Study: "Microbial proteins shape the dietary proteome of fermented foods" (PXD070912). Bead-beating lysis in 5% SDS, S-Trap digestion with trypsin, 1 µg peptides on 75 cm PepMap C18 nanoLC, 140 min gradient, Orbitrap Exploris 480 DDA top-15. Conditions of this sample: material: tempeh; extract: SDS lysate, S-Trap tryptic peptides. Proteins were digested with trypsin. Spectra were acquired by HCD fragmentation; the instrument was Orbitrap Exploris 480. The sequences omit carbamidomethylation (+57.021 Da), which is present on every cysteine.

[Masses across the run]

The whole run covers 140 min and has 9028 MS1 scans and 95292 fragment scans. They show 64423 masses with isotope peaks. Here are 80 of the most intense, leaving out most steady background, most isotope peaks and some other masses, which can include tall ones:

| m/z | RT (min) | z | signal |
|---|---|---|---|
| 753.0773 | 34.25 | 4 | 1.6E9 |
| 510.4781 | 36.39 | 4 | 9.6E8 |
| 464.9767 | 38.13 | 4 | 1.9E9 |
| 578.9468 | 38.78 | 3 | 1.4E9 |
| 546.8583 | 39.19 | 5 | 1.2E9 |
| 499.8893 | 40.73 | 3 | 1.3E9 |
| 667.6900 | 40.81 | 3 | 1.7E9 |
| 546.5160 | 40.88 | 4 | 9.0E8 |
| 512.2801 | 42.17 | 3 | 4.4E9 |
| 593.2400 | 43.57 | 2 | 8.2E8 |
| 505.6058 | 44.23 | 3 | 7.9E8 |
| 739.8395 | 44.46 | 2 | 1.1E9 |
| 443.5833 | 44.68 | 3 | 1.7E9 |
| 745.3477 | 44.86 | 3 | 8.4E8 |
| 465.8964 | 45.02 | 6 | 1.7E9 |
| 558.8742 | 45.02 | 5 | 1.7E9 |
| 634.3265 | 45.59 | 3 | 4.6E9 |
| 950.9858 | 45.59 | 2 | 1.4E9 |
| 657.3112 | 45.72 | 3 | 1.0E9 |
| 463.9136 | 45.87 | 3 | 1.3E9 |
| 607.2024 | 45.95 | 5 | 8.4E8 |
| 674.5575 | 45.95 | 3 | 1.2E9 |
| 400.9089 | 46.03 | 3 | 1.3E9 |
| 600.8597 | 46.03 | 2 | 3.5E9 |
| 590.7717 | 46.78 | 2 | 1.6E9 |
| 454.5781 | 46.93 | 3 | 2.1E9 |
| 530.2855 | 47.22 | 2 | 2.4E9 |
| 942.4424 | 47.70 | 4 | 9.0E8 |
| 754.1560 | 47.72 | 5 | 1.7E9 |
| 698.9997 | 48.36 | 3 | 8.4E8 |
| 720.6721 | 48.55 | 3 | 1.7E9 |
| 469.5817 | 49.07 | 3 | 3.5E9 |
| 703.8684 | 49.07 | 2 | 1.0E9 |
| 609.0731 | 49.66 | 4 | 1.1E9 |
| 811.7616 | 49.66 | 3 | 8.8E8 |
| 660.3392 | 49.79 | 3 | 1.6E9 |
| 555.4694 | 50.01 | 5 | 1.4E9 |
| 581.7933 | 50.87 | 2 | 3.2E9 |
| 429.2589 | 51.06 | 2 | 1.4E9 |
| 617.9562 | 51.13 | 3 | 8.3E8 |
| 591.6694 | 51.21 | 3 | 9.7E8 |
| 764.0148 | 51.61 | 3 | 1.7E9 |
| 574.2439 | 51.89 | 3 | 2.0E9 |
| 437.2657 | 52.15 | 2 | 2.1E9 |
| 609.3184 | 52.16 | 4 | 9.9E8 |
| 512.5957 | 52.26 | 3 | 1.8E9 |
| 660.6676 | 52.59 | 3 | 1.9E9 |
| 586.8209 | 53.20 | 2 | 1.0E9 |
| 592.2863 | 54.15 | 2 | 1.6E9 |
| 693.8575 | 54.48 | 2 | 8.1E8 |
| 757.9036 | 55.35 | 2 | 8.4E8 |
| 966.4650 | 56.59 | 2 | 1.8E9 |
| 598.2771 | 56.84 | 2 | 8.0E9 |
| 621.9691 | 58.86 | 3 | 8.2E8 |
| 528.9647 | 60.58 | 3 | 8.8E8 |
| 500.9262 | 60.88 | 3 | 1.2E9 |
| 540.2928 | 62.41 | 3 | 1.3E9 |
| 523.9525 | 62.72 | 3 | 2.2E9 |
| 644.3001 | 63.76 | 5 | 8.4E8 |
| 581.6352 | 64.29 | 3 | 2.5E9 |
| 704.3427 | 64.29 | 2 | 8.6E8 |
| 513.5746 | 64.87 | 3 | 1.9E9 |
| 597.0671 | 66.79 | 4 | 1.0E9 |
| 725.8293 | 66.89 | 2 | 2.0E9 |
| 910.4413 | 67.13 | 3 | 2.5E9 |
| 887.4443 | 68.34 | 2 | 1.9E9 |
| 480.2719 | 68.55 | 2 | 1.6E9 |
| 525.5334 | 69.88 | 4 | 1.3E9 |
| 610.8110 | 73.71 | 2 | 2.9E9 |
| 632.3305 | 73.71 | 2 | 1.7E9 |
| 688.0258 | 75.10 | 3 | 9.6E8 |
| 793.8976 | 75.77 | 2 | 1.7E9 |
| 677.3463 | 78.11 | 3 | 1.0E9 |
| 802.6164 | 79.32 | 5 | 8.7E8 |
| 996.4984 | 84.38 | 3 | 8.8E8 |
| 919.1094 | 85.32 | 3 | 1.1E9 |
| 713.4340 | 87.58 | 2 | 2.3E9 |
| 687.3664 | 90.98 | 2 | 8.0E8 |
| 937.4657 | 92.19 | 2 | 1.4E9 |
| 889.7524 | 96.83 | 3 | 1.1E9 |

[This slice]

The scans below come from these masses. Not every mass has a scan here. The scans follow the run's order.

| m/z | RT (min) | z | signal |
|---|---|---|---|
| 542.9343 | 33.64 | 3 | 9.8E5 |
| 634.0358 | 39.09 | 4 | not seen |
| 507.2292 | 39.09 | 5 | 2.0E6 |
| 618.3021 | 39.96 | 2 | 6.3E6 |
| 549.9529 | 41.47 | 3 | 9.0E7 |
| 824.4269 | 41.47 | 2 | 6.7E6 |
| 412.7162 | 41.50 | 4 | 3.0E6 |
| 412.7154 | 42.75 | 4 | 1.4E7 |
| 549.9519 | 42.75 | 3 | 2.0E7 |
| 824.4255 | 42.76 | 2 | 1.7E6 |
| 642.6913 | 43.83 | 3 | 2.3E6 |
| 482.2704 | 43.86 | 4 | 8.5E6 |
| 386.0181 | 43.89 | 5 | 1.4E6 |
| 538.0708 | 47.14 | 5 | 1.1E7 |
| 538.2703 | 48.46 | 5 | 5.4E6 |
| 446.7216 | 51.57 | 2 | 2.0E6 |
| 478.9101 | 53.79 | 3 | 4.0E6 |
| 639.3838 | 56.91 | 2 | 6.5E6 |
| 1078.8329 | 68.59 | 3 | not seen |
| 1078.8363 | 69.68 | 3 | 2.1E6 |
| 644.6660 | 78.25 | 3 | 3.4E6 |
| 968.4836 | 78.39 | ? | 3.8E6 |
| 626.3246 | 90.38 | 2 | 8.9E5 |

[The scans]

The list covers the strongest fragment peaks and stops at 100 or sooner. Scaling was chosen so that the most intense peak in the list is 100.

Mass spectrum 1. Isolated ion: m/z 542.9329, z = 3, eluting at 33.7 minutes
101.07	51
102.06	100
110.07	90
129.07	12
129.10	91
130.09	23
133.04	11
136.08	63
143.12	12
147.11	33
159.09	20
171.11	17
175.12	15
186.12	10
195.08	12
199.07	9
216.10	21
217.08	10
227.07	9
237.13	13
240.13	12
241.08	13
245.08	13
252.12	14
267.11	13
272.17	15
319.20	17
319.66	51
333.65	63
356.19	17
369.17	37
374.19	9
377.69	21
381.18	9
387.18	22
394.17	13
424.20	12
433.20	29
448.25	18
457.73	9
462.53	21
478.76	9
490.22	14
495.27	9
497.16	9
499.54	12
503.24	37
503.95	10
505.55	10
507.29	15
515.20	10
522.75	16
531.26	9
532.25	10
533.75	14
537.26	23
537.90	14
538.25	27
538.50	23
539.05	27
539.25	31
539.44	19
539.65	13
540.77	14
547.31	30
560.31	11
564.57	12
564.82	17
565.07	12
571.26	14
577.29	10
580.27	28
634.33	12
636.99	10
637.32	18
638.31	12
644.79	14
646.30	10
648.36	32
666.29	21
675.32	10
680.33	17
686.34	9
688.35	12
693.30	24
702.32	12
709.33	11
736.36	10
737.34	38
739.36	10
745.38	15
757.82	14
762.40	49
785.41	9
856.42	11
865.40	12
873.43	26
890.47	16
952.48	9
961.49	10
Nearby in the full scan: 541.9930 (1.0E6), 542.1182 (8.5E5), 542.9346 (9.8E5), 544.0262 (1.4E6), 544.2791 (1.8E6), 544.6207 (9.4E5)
Possible peptides: {"HVHEYAQNTVETAK": "almost certain"}
Labelled peaks:
- y1, 147.11
- y3, 319.20
- y4, 448.25
- y5, 547.31
- y6, 648.36
- y7, 762.40
- y8, 890.47
- y9, 961.49
- y13^2, 745.38
- b2, 237.13
- b3, 374.19
- b4, 503.24
- b4^2, 252.12
- b5, 666.29
- b5^2, 333.65
- b6, 737.34
- b6^2, 369.17
- b7, 865.40
- b7^2, 433.20
- b8^2, 490.22
- y1-H2O, 129.10
- y1-NH3, 130.09
- y8-NH3, 873.43
- y13-H2O^2, 736.36
- b3-H2O, 356.19
- b7-H2O^2, 424.20
- b11-NH3^2, 646.30
- a5, 638.31
- parent-NH3^3, 537.26
- immonium Q, 101.07
- immonium E, 102.06
- immonium H, 110.07
- immonium Y, 136.08

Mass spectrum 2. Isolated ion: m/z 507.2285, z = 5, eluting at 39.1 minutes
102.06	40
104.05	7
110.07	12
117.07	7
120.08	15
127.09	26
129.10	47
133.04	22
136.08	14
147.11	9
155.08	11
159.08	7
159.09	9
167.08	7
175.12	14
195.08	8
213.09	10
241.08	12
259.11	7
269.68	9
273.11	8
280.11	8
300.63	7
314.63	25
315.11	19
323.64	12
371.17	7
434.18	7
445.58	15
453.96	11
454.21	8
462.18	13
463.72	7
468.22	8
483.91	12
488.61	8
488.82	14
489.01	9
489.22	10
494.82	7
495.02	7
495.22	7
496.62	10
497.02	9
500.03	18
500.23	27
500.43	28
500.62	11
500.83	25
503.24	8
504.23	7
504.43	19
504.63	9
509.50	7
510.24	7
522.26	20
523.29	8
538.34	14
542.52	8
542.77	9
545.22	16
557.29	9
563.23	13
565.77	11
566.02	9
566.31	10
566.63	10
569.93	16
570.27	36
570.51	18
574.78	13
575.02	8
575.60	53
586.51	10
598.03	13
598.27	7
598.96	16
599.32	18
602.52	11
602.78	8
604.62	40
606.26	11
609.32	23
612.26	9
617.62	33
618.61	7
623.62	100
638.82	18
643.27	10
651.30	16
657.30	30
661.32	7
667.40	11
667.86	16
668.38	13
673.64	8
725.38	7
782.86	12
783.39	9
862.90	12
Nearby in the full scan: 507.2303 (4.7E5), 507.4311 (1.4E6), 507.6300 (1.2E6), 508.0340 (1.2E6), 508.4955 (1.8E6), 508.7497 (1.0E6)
Possible peptides: {"GPCFTTGSCDDHCKNKEHLLR": "almost certain"}
Labelled peaks:
- y1, 175.12
- y4^2, 269.68
- y5, 667.40
- y10^2, 667.86
- y10^3, 445.58
- y11^2, 725.38
- y12^3, 522.26
- y13^2, 862.90
- y13^3, 575.60
- y14^3, 604.62
- y15^3, 623.62
- y16^3, 657.30
- b2, 155.08
- b4, 462.18
- b5, 563.23
- b5-H2O, 545.22
- a2, 127.09
- immonium E, 102.06
- immonium H, 110.07
- immonium F, 120.08
- immonium C(cam), 133.04

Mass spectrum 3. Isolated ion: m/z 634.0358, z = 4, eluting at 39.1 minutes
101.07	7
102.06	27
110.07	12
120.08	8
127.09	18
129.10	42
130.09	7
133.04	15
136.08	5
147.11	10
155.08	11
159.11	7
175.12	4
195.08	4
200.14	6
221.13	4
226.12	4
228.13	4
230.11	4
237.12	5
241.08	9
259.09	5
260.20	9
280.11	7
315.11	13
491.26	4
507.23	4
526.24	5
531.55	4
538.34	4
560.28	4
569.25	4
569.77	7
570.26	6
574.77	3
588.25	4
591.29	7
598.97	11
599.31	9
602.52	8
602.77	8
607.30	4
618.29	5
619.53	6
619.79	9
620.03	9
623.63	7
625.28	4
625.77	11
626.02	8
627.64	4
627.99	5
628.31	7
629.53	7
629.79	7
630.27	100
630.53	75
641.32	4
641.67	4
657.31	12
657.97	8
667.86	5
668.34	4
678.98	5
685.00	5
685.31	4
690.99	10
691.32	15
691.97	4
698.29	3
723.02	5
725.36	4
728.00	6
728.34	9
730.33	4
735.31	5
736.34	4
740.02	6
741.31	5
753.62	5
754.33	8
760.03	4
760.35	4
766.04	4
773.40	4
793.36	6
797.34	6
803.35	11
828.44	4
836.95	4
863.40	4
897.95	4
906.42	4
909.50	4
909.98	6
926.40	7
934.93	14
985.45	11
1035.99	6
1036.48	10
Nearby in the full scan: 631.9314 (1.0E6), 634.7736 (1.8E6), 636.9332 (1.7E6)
Possible peptides: {"GPCFTTGSCDDHCKNKEHLLR as its M+1 isotope": "almost certain"}
Labelled peaks:
- y1, 175.12
- y4, 538.34
- y10^2, 667.86
- y11^2, 725.36
- y14^2, 906.42
- y15^2, 934.93
- y15^3, 623.63
- y16^2, 985.45
- y16^3, 657.31
- y17^2, 1035.99
- y17^3, 690.99
- y18^3, 740.02
- y19^3, 793.36
- y20^4, 619.53
- b2, 155.08
- b3, 315.11
- y15-NH3^2, 926.40
- a2, 127.09
- parent-NH3^4, 629.53
- immonium E, 102.06
- immonium H, 110.07
- immonium F, 120.08
- immonium C(cam), 133.04
- y20^4 M+1, 619.79
- y20^4 M+2, 620.03
- parent-NH3^4 M+1, 629.79
- y17^3 M+1, 691.32

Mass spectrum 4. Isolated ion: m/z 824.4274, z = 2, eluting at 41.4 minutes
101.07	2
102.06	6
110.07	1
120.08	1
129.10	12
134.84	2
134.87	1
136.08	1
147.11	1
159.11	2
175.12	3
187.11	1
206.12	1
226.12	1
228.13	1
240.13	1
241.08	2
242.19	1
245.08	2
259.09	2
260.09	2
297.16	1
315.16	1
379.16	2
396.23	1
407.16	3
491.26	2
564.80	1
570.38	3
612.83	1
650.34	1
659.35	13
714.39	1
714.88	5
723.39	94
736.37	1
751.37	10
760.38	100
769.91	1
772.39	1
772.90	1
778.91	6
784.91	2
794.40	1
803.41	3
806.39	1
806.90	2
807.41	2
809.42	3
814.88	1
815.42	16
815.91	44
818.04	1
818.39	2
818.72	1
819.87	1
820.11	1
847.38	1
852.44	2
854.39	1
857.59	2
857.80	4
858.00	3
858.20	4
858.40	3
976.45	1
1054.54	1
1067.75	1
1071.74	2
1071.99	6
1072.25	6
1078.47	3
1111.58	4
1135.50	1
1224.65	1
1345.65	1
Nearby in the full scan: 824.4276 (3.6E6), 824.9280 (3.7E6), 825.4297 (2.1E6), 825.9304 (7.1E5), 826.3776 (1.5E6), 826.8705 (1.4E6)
Possible peptides: {"SDGFIGGQCRGPLRK": "almost certain"}
Labelled peaks:
- y1, 147.11
- y5, 570.38
- y10^2, 564.80
- y13^2, 723.39
- b3, 260.09
- b4, 407.16
- b10, 1078.47
- b11, 1135.50
- b13, 1345.65
- b14^2, 751.37
- y1-H2O, 129.10
- y10-NH3, 1111.58
- y11-NH3, 1224.65
- y11-NH3^2, 612.83
- y13-NH3^2, 714.88
- y14-NH3^2, 772.39
- a4, 379.16
- parent-H2O^2, 815.42
- parent-NH3^2, 815.91
- internal-IGG, 228.13
- immonium Q, 101.07
- immonium F, 120.08

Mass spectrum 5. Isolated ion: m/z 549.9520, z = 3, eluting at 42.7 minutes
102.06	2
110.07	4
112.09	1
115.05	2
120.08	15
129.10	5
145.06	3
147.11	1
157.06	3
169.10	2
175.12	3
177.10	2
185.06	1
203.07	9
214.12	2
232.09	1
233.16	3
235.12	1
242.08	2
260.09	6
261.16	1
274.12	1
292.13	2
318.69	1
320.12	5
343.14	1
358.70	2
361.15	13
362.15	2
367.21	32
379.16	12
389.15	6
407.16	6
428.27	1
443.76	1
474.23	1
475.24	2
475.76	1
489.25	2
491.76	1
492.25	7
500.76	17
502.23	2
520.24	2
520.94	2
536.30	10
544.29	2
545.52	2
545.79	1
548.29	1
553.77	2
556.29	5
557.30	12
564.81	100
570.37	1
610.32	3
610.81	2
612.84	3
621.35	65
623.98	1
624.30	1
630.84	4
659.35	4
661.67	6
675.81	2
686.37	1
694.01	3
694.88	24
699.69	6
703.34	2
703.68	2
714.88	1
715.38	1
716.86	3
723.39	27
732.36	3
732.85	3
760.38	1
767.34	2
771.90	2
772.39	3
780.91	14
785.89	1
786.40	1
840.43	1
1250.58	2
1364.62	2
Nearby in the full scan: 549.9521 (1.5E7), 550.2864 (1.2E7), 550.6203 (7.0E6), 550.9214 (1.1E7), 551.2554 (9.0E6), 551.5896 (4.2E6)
The same neutral mass as scan 4, in a different charge state. Recurring here: scan 4's b3, b4, y1, y5, y10^2 and y13^2.
Possible peptides: {"SDGFIGGQCRGPLRK": "almost certain"}
Labelled peaks:
- y1, 147.11
- y5, 570.37
- y7^2, 443.76
- y9^2, 536.30
- y10^2, 564.81
- y11^2, 621.35
- y12^2, 694.88
- y13^2, 723.39
- y14^2, 780.91
- y14^3, 520.94
- b2, 203.07
- b3, 260.09
- b4, 407.16
- b5, 520.24
- y1-H2O, 129.10
- y10-NH3^2, 556.29
- y11-NH3^2, 612.84
- y12-NH3^2, 686.37
- y13-NH3^2, 714.88
- y14-H2O^2, 771.90
- y14-NH3^2, 772.39
- b2-H2O, 185.06
- b3-H2O, 242.08
- b4-H2O, 389.15
- b5-H2O, 502.23
- a3, 232.09
- a4, 379.16
- a5, 492.25
- internal-GG, 115.05
- internal-FI-CO, 233.16
- internal-FI, 261.16
- internal-DGF, 320.12
- immonium R-NH3, 112.09
- immonium F, 120.08
- y13-NH3^2 M+1, 715.38

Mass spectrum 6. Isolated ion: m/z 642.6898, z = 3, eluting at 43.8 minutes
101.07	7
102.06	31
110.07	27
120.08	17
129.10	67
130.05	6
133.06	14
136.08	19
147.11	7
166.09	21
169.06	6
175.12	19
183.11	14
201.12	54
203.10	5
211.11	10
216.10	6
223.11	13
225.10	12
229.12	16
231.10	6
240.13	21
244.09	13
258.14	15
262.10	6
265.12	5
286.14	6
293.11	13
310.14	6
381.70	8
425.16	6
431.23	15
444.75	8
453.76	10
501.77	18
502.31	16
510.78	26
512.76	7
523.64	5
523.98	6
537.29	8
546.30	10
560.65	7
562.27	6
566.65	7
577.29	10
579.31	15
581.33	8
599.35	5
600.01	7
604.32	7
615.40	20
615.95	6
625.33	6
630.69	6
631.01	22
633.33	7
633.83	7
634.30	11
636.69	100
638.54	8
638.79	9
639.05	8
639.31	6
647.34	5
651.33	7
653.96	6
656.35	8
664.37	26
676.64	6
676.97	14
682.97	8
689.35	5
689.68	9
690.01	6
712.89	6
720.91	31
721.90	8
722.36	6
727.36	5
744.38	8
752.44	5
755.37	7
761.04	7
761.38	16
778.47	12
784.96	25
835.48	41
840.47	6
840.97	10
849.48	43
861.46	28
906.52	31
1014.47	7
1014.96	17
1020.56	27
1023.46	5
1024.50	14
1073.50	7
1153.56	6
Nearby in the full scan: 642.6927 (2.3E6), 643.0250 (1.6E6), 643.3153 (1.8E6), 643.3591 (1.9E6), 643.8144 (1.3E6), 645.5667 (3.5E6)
Possible peptides: {"EVEKLGLHNAGYLAQKR": "almost certain"}
Labelled peaks:
- y1, 175.12
- y4, 502.31
- y5, 615.40
- y6, 778.47
- y7, 835.48
- y10^2, 579.31
- y12^2, 664.37
- y13^2, 720.91
- y14^2, 784.96
- y14^3, 523.64
- y15^2, 849.48
- y15^3, 566.65
- b2, 229.12
- b5, 599.35
- b6, 656.35
- b8, 906.52
- b8^2, 453.76
- b9, 1020.56
- b9^2, 510.78
- b10^2, 546.30
- b13^2, 712.89
- y15-H2O^2, 840.47
- y15-NH3^2, 840.97
- b2-H2O, 211.11
- b5-H2O, 581.33
- b8-H2O^2, 444.75
- b9-H2O^2, 501.77
- b10-H2O^2, 537.29
- b12-H2O^2, 647.34
- a1, 102.06
- a2, 201.12
- parent-H2O^3, 636.69
- internal-EK-H2O, 240.13
- internal-EK, 258.14
- immonium Q, 101.07
- immonium H, 110.07
- immonium Y, 136.08
- y14^3 M+1, 523.98

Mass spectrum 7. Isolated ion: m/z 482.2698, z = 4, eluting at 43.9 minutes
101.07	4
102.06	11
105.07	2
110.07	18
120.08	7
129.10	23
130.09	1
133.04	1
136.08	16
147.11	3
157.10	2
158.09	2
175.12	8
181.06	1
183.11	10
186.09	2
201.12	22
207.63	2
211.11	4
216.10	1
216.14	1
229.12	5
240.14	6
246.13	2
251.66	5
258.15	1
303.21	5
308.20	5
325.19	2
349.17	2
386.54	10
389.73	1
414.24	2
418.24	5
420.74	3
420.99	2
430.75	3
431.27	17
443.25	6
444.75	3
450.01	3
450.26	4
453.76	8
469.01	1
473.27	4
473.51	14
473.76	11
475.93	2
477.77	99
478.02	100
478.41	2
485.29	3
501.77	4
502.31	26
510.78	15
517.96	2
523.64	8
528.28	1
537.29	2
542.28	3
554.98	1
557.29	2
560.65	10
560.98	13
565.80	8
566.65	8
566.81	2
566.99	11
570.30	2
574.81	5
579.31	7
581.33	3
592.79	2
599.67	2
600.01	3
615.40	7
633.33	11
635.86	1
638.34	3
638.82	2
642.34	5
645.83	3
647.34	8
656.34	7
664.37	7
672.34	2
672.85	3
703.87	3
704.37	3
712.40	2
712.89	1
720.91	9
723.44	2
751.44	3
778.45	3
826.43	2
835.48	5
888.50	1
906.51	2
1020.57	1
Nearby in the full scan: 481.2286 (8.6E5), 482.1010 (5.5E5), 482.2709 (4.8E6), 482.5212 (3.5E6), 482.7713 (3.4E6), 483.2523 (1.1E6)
Same neutral mass as scan 6, in a different charge state and at about the same time. Shared peaks include scan 6's y5, y6, y7, y10^2, y12^2, y13^2, y14^3 and y15^3.
Possible peptides: {"EVEKLGLHNAGYLAQKR": "almost certain"}
Labelled peaks:
- y1, 175.12
- y2, 303.21
- y3, 431.27
- y3^2, 216.14
- y4, 502.31
- y4^2, 251.66
- y5, 615.40
- y5^2, 308.20
- y6, 778.45
- y6^2, 389.73
- y7, 835.48
- y7^2, 418.24
- y9, 1020.57
- y10^2, 579.31
- y10^3, 386.54
- y11^2, 635.86
- y12^2, 664.37
- y12^3, 443.25
- y13^2, 720.91
- y14^3, 523.64
- y15^3, 566.65
- y16^3, 599.67
- y16^4, 450.01
- b2, 229.12
- b8, 906.51
- b8^2, 453.76
- b9^2, 510.78
- b11^2, 574.81
- b12^2, 656.34
- b13^2, 712.89
- y1-NH3, 158.09
- y3-NH3, 414.24
- y3-NH3^2, 207.63
- y4-NH3, 485.29
- y13-NH3^2, 712.40
- b2-H2O, 211.11
- b5-H2O, 581.33
- b7-H2O, 751.44
- b8-H2O, 888.50
- b8-H2O^2, 444.75
- b9-H2O^2, 501.77
- b10-H2O^2, 537.29
- b11-H2O^2, 565.80
- b12-H2O^2, 647.34
- b13-H2O^2, 703.87
- b13-NH3^2, 704.37
- a1, 102.06
- a2, 201.12
- parent-H2O^4, 477.77
- parent-NH3^4, 478.02
- internal-NA, 186.09
- internal-EK-H2O, 240.14
- internal-EK, 258.15
- immonium Q, 101.07
- immonium H, 110.07
- immonium Y, 136.08
- y16^4 M+1, 450.26
- y15^3 M+1, 566.99
- y16^3 M+1, 600.01

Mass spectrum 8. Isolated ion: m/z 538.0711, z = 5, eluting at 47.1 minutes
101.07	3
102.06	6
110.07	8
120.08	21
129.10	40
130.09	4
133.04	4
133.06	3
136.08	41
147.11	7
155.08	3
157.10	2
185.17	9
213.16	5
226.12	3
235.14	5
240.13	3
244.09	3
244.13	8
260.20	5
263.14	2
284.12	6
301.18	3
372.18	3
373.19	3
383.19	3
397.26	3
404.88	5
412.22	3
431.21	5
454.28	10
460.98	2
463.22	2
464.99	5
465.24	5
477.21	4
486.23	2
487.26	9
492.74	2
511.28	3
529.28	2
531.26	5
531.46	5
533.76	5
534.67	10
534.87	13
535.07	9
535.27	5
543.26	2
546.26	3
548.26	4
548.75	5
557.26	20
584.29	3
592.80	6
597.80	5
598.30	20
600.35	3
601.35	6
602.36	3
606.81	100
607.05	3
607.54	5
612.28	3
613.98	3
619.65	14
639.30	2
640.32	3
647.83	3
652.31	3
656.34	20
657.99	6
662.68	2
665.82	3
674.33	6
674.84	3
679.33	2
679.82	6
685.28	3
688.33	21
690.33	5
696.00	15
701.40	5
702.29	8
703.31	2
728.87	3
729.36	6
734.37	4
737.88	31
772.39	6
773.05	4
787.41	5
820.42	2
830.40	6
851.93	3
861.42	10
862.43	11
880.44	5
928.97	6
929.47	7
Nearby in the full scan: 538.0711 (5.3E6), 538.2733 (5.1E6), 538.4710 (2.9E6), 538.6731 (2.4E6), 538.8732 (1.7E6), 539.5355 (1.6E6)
Possible peptides: {"KDQNSEKPGEVYVPRDENFGHLK": "almost certain"}
Labelled peaks:
- y1, 147.11
- y2, 260.20
- y3, 397.26
- y4, 454.28
- y5, 601.35
- y5^2, 301.18
- y10^3, 404.88
- y11^2, 656.34
- y13^2, 787.41
- y14^2, 851.93
- y15^2, 880.44
- y16^2, 928.97
- y16^3, 619.65
- y19^3, 734.37
- y20^3, 772.39
- b2, 244.13
- b3, 372.18
- b4, 486.23
- b7, 830.40
- b9^2, 492.74
- b10^2, 557.26
- b12^2, 688.33
- b17^3, 657.99
- b18^3, 696.00
- y1-H2O, 129.10
- y1-NH3, 130.09
- y10-NH3^2, 598.30
- y11-NH3^2, 647.83
- b2-H2O, 226.12
- b6-NH3, 685.28
- b10-H2O^2, 548.26
- b10-NH3^2, 548.75
- b12-H2O^2, 679.33
- b12-NH3^2, 679.82
- parent-NH3^5, 534.67
- internal-PG, 155.08
- internal-VY-CO, 235.14
- internal-DQ, 244.09
- internal-VY, 263.14
- internal-PGE, 284.12
- internal-EKPG, 412.22
- internal-PGEVY, 546.26
- immonium Q, 101.07
- immonium E, 102.06
- immonium H, 110.07
- immonium F, 120.08
- immonium Y, 136.08
- parent-NH3^5 M+1, 534.87
- parent-NH3^5 M+2, 535.07
- parent-NH3^5 M+3, 535.27
- y16^2 M+1, 929.47
Looks chimeric with: IVCTLGPASR (2+, m/z 537.29): b2 213.16, b3 373.19, y5 487.26, y7 701.40, y8 861.42

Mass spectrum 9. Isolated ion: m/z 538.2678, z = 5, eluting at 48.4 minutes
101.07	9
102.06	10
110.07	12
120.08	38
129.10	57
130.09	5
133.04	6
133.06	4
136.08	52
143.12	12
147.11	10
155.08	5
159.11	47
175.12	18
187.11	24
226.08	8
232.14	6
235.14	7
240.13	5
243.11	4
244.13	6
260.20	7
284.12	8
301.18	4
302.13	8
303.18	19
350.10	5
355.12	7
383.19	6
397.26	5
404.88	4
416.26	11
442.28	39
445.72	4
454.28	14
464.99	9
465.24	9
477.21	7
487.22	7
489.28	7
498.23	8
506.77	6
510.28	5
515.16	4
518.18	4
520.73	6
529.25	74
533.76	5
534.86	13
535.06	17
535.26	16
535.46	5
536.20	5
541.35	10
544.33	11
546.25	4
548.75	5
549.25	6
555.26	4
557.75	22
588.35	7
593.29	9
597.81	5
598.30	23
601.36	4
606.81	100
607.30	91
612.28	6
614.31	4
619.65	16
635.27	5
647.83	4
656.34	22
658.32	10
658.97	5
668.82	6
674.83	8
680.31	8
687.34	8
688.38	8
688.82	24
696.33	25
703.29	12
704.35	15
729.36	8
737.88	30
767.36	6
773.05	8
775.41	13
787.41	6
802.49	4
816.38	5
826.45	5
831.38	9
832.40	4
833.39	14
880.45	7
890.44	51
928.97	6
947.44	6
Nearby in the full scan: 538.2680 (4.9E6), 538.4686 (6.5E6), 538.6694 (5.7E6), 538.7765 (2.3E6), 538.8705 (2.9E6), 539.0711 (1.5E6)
Against scan 8, the neutral mass is about 0.98 Da heavier. Shared peaks include scan 8's y4, y5^2, y10^3, y11^2, y13^2, y15^2, y16^2 and y16^3. Moved by the same mass, divided by the ion's charge: scan 8's b4 to 487.22, b7 to 831.38, b10^2 to 557.75, b12^2 to 688.82, b17^3 to 658.32.
Possible peptides: {"KDQN[Deamidated]SEKPGEVYVPRDENFGHLK": "more likely than not", "KDQ[Deamidated]NSEKPGEVYVPRDENFGHLK": "less likely"}
The doubt is over which residue is modified.
Labelled peaks for the leading candidate:
- y1, 147.11
- y2, 260.20
- y3, 397.26
- y4, 454.28
- y5^2, 301.18
- y10^2, 606.81
- y10^3, 404.88
- y11^2, 656.34
- y12^2, 737.88
- y13^2, 787.41
- y15^2, 880.45
- y16^2, 928.97
- y16^3, 619.65
- b2, 244.13
- b4, 487.22
- b6, 703.29
- b7, 831.38
- b10^2, 557.75
- b12^2, 688.82
- b17^3, 658.32
- b18^3, 696.33
- y1-H2O, 129.10
- y1-NH3, 130.09
- y10-H2O^2, 597.81
- y10-NH3^2, 598.30
- y11-NH3^2, 647.83
- b10-H2O^2, 548.75
- b10-NH3^2, 549.25
- b12-NH3^2, 680.31
- parent-NH3^5, 534.86
- internal-PGE, 284.12
- internal-PGEV, 383.19
- internal-PRDE, 498.23
- internal-PGEVY, 546.25
- internal-PRDEN, 612.28
- immonium Q, 101.07
- immonium E, 102.06
- immonium H, 110.07
- immonium F, 120.08
- immonium Y, 136.08
- parent-NH3^5 M+1, 535.06
- parent-NH3^5 M+2, 535.26
- parent-NH3^5 M+3, 535.46

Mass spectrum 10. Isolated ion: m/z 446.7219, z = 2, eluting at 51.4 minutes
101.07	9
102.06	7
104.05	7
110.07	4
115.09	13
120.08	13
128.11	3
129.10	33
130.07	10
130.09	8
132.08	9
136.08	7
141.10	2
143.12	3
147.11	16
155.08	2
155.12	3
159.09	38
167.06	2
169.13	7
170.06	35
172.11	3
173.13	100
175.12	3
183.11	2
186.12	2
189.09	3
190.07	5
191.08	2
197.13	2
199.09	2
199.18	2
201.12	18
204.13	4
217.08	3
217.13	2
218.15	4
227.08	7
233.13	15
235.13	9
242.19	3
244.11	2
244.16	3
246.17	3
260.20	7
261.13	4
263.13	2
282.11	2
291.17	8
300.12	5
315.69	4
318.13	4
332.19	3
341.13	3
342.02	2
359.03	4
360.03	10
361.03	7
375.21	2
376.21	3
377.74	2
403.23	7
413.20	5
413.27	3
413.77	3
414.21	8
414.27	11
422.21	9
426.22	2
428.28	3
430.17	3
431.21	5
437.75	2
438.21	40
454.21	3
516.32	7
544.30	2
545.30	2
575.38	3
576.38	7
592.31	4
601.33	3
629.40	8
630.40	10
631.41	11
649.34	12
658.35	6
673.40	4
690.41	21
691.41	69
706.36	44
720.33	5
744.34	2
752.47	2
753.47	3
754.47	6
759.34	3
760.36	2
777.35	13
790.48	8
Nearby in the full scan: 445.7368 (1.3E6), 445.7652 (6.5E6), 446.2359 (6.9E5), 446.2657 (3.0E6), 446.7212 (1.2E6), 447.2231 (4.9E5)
Possible peptides: {"WGGGIMGSK": "highly likely"}
Labelled peaks:
- y1, 147.11
- y3, 291.17
- y4, 422.21
- y6, 592.31
- y7, 649.34
- y8, 706.36
- b2, 244.11
- y1-H2O, 129.10
- y1-NH3, 130.09
- parent-NH3^2, 438.21
- immonium M, 104.05
- immonium W, 159.09

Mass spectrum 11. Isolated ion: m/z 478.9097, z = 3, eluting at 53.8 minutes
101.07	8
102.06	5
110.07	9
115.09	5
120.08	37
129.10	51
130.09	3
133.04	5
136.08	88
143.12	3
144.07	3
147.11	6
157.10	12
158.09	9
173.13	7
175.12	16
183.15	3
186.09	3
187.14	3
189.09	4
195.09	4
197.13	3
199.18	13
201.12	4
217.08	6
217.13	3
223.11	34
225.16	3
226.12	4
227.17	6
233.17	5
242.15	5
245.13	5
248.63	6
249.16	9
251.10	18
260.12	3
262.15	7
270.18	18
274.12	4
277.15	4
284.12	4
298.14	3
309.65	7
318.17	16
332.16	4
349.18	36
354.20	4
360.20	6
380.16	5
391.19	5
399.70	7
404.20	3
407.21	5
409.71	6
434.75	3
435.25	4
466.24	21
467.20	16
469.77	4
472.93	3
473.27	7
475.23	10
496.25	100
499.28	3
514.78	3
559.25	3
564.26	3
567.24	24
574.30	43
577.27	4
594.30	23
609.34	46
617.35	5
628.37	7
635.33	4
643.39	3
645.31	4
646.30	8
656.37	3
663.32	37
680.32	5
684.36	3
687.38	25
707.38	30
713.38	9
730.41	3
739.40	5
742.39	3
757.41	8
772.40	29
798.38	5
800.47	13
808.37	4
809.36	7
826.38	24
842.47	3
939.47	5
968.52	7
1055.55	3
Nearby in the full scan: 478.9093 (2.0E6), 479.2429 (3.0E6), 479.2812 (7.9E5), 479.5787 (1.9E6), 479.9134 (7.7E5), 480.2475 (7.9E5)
Possible peptides: {"NAGHSPVYLFSSR": "almost certain"}
Labelled peaks:
- y1, 175.12
- y2, 262.15
- y3, 349.18
- y4, 496.25
- y4^2, 248.63
- y5, 609.34
- y6, 772.40
- y8, 968.52
- y9, 1055.55
- b2, 186.09
- b4, 380.16
- b5, 467.20
- b6, 564.26
- b7, 663.32
- b8, 826.38
- b9, 939.47
- y2-NH3, 245.13
- b6-NH3^2, 274.12
- b7-H2O, 645.31
- b7-NH3, 646.30
- b8-H2O, 808.37
- b8-NH3, 809.36
- a2, 158.09
- a7, 635.33
- internal-GH, 195.09
- internal-PV, 197.13
- internal-YL-CO, 249.16
- internal-YL, 277.15
- immonium H, 110.07
- immonium F, 120.08
- immonium Y, 136.08

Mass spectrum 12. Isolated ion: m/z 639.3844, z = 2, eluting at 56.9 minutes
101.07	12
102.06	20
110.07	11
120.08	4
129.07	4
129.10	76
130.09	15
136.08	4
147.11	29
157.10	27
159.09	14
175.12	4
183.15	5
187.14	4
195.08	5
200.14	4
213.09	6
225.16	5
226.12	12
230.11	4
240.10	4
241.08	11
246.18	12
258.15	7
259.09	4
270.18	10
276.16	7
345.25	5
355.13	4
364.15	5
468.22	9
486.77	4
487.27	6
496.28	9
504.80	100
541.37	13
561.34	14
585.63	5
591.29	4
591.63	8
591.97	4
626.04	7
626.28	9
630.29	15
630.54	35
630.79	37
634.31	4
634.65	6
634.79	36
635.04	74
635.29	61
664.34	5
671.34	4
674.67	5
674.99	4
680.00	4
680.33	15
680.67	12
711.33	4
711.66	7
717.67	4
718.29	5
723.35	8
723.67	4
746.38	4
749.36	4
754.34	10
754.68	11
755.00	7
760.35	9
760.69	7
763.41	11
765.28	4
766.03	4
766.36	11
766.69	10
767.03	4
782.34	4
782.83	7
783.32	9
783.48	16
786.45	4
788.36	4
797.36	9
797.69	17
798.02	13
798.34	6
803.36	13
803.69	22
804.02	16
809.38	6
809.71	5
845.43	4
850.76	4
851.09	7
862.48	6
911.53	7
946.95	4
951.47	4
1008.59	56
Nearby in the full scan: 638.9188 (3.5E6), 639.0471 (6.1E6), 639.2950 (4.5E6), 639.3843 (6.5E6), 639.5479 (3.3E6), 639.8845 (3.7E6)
Possible peptides: {"GVLPQNQPVVVK": "almost certain"}
Labelled peaks:
- y1, 147.11
- y2, 246.18
- y3, 345.25
- y5, 541.37
- y7, 783.48
- y8, 911.53
- y9, 1008.59
- y9^2, 504.80
- y10^2, 561.34
- b2, 157.10
- b3, 270.18
- y1-NH3, 130.09
- y9-NH3^2, 496.28
- a2, 129.10
- internal-PQNQ, 468.22
- internal-PQNQPV, 664.34
- immonium Q, 101.07

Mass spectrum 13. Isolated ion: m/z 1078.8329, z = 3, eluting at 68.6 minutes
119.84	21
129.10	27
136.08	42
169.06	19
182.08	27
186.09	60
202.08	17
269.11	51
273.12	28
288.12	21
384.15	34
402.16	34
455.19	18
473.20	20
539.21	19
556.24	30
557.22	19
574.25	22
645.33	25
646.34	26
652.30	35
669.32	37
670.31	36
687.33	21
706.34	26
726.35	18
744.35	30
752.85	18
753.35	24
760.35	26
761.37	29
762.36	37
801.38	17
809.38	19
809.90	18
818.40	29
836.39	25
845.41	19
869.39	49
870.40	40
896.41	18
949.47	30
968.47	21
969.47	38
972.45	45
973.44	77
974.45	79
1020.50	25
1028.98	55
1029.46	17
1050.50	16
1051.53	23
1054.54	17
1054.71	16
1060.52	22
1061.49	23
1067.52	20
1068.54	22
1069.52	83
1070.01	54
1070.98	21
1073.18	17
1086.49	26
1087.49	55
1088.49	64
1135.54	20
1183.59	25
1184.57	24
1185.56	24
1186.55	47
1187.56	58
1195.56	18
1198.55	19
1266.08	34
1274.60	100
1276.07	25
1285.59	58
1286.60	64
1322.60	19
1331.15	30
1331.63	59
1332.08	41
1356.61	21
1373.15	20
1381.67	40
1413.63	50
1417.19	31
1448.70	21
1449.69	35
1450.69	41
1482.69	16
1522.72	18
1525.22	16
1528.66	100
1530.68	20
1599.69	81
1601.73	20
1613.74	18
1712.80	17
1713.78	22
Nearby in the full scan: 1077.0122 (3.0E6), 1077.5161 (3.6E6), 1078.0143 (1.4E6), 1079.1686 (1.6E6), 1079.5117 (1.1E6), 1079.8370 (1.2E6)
Possible peptides: {"ANSEATLGTYKGNSQLADGASESLHVSNYSY": "almost certain"}
Labelled peaks:
- y1, 182.08
- y2, 269.11
- y7, 869.39
- y10, 1198.55
- y11, 1285.59
- y12, 1356.61
- y13, 1413.63
- y14, 1528.66
- y15, 1599.69
- y16, 1712.80
- y22^2, 1195.56
- y24^2, 1274.60
- y25^2, 1331.15
- y26^2, 1381.67
- y27^2, 1417.19
- y29^2, 1525.22
- b2, 186.09
- b3, 273.12
- b4, 402.16
- b5, 473.20
- b6, 574.25
- b7, 687.33
- b8, 744.35
- b9, 845.41
- b15, 1522.72
- b16^2, 818.40
- y22-H2O^2, 1186.55
- y24-NH3^2, 1266.08
- y25-NH3^2, 1322.60
- y26-NH3^2, 1373.15
- b2-NH3, 169.06
- b4-H2O, 384.15
- b5-H2O, 455.19
- b6-H2O, 556.24
- b6-NH3, 557.22
- b7-H2O, 669.32
- b7-NH3, 670.31
- b8-H2O, 726.35
- b15-H2O^2, 752.85
- b15-NH3^2, 753.35
- b16-H2O^2, 809.38
- b16-NH3^2, 809.90
- parent-NH3^3, 1073.18
- internal-NS, 202.08
- internal-SEA, 288.12
- immonium Y, 136.08
- y11 M+1, 1286.60

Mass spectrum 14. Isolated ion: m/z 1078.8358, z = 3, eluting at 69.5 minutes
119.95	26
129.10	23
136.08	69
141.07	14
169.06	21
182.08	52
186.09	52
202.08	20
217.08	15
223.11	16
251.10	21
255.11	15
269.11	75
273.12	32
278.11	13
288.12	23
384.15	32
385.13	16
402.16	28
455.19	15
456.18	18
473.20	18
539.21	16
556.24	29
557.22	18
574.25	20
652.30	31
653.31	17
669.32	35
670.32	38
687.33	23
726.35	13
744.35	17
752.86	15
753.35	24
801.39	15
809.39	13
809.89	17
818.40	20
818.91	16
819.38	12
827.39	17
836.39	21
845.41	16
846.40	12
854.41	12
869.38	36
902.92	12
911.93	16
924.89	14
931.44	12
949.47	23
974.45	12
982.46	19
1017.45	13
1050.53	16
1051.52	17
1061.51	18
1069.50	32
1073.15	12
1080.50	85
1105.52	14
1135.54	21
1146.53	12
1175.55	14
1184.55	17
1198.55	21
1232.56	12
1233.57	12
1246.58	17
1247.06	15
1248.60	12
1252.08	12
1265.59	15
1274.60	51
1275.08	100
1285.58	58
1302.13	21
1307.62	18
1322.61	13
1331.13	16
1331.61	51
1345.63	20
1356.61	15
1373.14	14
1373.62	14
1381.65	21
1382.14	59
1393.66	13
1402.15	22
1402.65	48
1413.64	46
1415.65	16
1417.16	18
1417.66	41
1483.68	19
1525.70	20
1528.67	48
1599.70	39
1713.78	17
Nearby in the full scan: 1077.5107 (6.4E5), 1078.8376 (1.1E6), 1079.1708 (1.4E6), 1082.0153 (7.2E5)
The same precursor as scan 13. Recurring here: that scan's y12, y13, y14, y15, y24^2, y25^2, y26^2 and y27^2.
Possible peptides: {"ANSEATLGTYKGNSQLADGASESLHVSNYSY": "almost certain"}
Labelled peaks:
- y1, 182.08
- y2, 269.11
- y7, 869.38
- y8, 982.46
- y9, 1069.50
- y10, 1198.55
- y11, 1285.58
- y12, 1356.61
- y13, 1413.64
- y14, 1528.67
- y15, 1599.70
- y24^2, 1274.60
- y25^2, 1331.13
- y26^2, 1381.65
- y27^2, 1417.16
- b2, 186.09
- b3, 273.12
- b4, 402.16
- b5, 473.20
- b6, 574.25
- b7, 687.33
- b8, 744.35
- b9, 845.41
- b13, 1307.62
- b16^2, 818.40
- b25^2, 1252.08
- b28^2, 1402.15
- b29^2, 1483.68
- y2-H2O, 251.10
- y17-H2O^2, 911.93
- y21-NH3^2, 1105.52
- y24-H2O^2, 1265.59
- y25-NH3^2, 1322.61
- y26-NH3^2, 1373.14
- b2-NH3, 169.06
- b3-H2O, 255.11
- b4-H2O, 384.15
- b4-NH3, 385.13
- b5-H2O, 455.19
- b5-NH3, 456.18
- b6-H2O, 556.24
- b6-NH3, 557.22
- b7-H2O, 669.32
- b7-NH3, 670.32
- b8-H2O, 726.35
- b9-H2O, 827.39
- b12-H2O, 1175.55
- b15-H2O^2, 752.86
- b15-NH3^2, 753.35
- b16-H2O^2, 809.39
- b16-NH3^2, 809.89
- b18-NH3^2, 902.92
- b19-NH3^2, 931.44
- b28-NH3^2, 1393.66
- parent-NH3^3, 1073.15
- internal-NS, 202.08
- internal-SE, 217.08
- internal-NY, 278.11
- internal-SEA, 288.12
- immonium Y, 136.08
- y26^2 M+1, 1382.14
- b28^2 M+1, 1402.65
- y27^2 M+1, 1417.66

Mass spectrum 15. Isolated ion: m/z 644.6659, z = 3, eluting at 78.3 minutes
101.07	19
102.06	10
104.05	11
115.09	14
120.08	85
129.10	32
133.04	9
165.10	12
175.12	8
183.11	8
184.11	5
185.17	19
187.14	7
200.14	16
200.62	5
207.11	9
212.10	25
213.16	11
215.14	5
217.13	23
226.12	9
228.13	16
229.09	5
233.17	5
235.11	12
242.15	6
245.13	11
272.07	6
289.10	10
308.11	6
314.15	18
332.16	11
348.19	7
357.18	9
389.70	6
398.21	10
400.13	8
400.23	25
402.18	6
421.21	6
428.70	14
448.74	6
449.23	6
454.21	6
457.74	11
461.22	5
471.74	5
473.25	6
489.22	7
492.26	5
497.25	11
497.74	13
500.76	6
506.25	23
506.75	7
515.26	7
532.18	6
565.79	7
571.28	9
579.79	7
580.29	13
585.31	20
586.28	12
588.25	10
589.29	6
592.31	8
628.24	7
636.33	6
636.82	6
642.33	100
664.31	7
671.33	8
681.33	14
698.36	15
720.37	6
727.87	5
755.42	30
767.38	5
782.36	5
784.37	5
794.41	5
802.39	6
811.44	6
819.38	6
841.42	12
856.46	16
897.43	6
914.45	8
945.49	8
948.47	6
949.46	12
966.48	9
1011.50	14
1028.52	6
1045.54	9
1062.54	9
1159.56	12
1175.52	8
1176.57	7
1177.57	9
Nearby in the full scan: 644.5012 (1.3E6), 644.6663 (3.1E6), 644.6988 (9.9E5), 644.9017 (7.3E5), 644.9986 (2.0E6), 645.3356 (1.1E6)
Possible peptides: {"PNPKVFFDMTIGGQPAGR": "highly likely"}
Labelled peaks:
- y1, 175.12
- y4, 400.23
- y4^2, 200.62
- y6, 585.31
- y7, 642.33
- y8, 755.42
- y9, 856.46
- b2, 212.10
- b8, 945.49
- b8^2, 473.25
- b10, 1177.57
- b10^2, 589.29
- b10-H2O, 1159.56
- b10-H2O^2, 580.29
- b11-H2O^2, 636.82
- a2, 184.11
- internal-PAG, 226.12
- internal-IGG, 228.13
- immonium Q, 101.07
- immonium M, 104.05
- immonium F, 120.08

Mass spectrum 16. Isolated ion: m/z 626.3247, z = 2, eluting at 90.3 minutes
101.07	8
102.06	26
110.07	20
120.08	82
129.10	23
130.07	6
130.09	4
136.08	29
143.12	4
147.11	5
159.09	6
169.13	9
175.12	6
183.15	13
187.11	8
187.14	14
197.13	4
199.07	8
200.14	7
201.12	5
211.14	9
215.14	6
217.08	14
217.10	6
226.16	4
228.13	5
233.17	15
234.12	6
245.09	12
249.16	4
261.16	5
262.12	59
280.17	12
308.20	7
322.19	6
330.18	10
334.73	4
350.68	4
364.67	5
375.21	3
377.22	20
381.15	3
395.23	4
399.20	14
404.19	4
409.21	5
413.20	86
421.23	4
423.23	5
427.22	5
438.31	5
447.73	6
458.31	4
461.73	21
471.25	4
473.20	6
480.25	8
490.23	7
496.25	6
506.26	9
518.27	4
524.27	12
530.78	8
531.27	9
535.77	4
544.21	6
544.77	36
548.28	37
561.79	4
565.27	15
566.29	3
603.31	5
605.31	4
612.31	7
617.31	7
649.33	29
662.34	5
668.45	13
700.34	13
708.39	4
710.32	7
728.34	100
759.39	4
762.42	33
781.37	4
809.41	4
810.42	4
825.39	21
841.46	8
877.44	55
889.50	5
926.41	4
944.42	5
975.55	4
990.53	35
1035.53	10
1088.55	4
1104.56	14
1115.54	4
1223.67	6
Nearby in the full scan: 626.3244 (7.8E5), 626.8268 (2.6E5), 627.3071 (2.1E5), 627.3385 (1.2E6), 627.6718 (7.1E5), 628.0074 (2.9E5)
Possible peptides: {"FNIDLTPFRE": "almost certain"}
Labelled peaks:
- y4, 548.28
- y5, 649.33
- y6, 762.42
- y7, 877.44
- y8, 990.53
- b2, 262.12
- b3, 375.21
- b4, 490.23
- b5, 603.31
- b2-NH3, 245.09
- b4-NH3, 473.20
- a2, 234.12
- internal-DLTP, 427.22
- immonium E, 102.06
- immonium F, 120.08

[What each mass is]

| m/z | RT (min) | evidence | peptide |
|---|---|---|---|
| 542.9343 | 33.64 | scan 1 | HVHEYAQNTVETAK |
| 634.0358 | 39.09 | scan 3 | GPCFTTGSCDDHCKNKEHLLR as its M+1 isotope |
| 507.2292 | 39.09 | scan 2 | GPCFTTGSCDDHCKNKEHLLR |
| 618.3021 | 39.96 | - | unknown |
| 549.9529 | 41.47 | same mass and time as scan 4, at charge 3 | SDGFIGGQCRGPLRK |
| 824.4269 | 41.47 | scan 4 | SDGFIGGQCRGPLRK |
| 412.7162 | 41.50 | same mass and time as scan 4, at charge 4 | SDGFIGGQCRGPLRK |
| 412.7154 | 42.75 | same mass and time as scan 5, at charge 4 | SDGFIGGQCRGPLRK |
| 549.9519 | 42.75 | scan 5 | SDGFIGGQCRGPLRK |
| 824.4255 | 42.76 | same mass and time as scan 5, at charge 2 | SDGFIGGQCRGPLRK |
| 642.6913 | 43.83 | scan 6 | EVEKLGLHNAGYLAQKR |
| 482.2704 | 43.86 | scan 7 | EVEKLGLHNAGYLAQKR |
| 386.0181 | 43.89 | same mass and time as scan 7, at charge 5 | EVEKLGLHNAGYLAQKR |
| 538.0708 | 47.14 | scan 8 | KDQNSEKPGEVYVPRDENFGHLK |
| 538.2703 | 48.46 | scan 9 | KDQN[Deamidated]SEKPGEVYVPRDENFGHLK (site uncertain) |
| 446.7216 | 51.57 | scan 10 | WGGGIMGSK |
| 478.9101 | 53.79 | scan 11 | NAGHSPVYLFSSR |
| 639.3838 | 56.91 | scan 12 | GVLPQNQPVVVK |
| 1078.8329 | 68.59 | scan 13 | ANSEATLGTYKGNSQLADGASESLHVSNYSY |
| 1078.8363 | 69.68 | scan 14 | ANSEATLGTYKGNSQLADGASESLHVSNYSY |
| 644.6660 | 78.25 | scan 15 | PNPKVFFDMTIGGQPAGR |
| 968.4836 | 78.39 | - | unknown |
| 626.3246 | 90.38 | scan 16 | FNIDLTPFRE |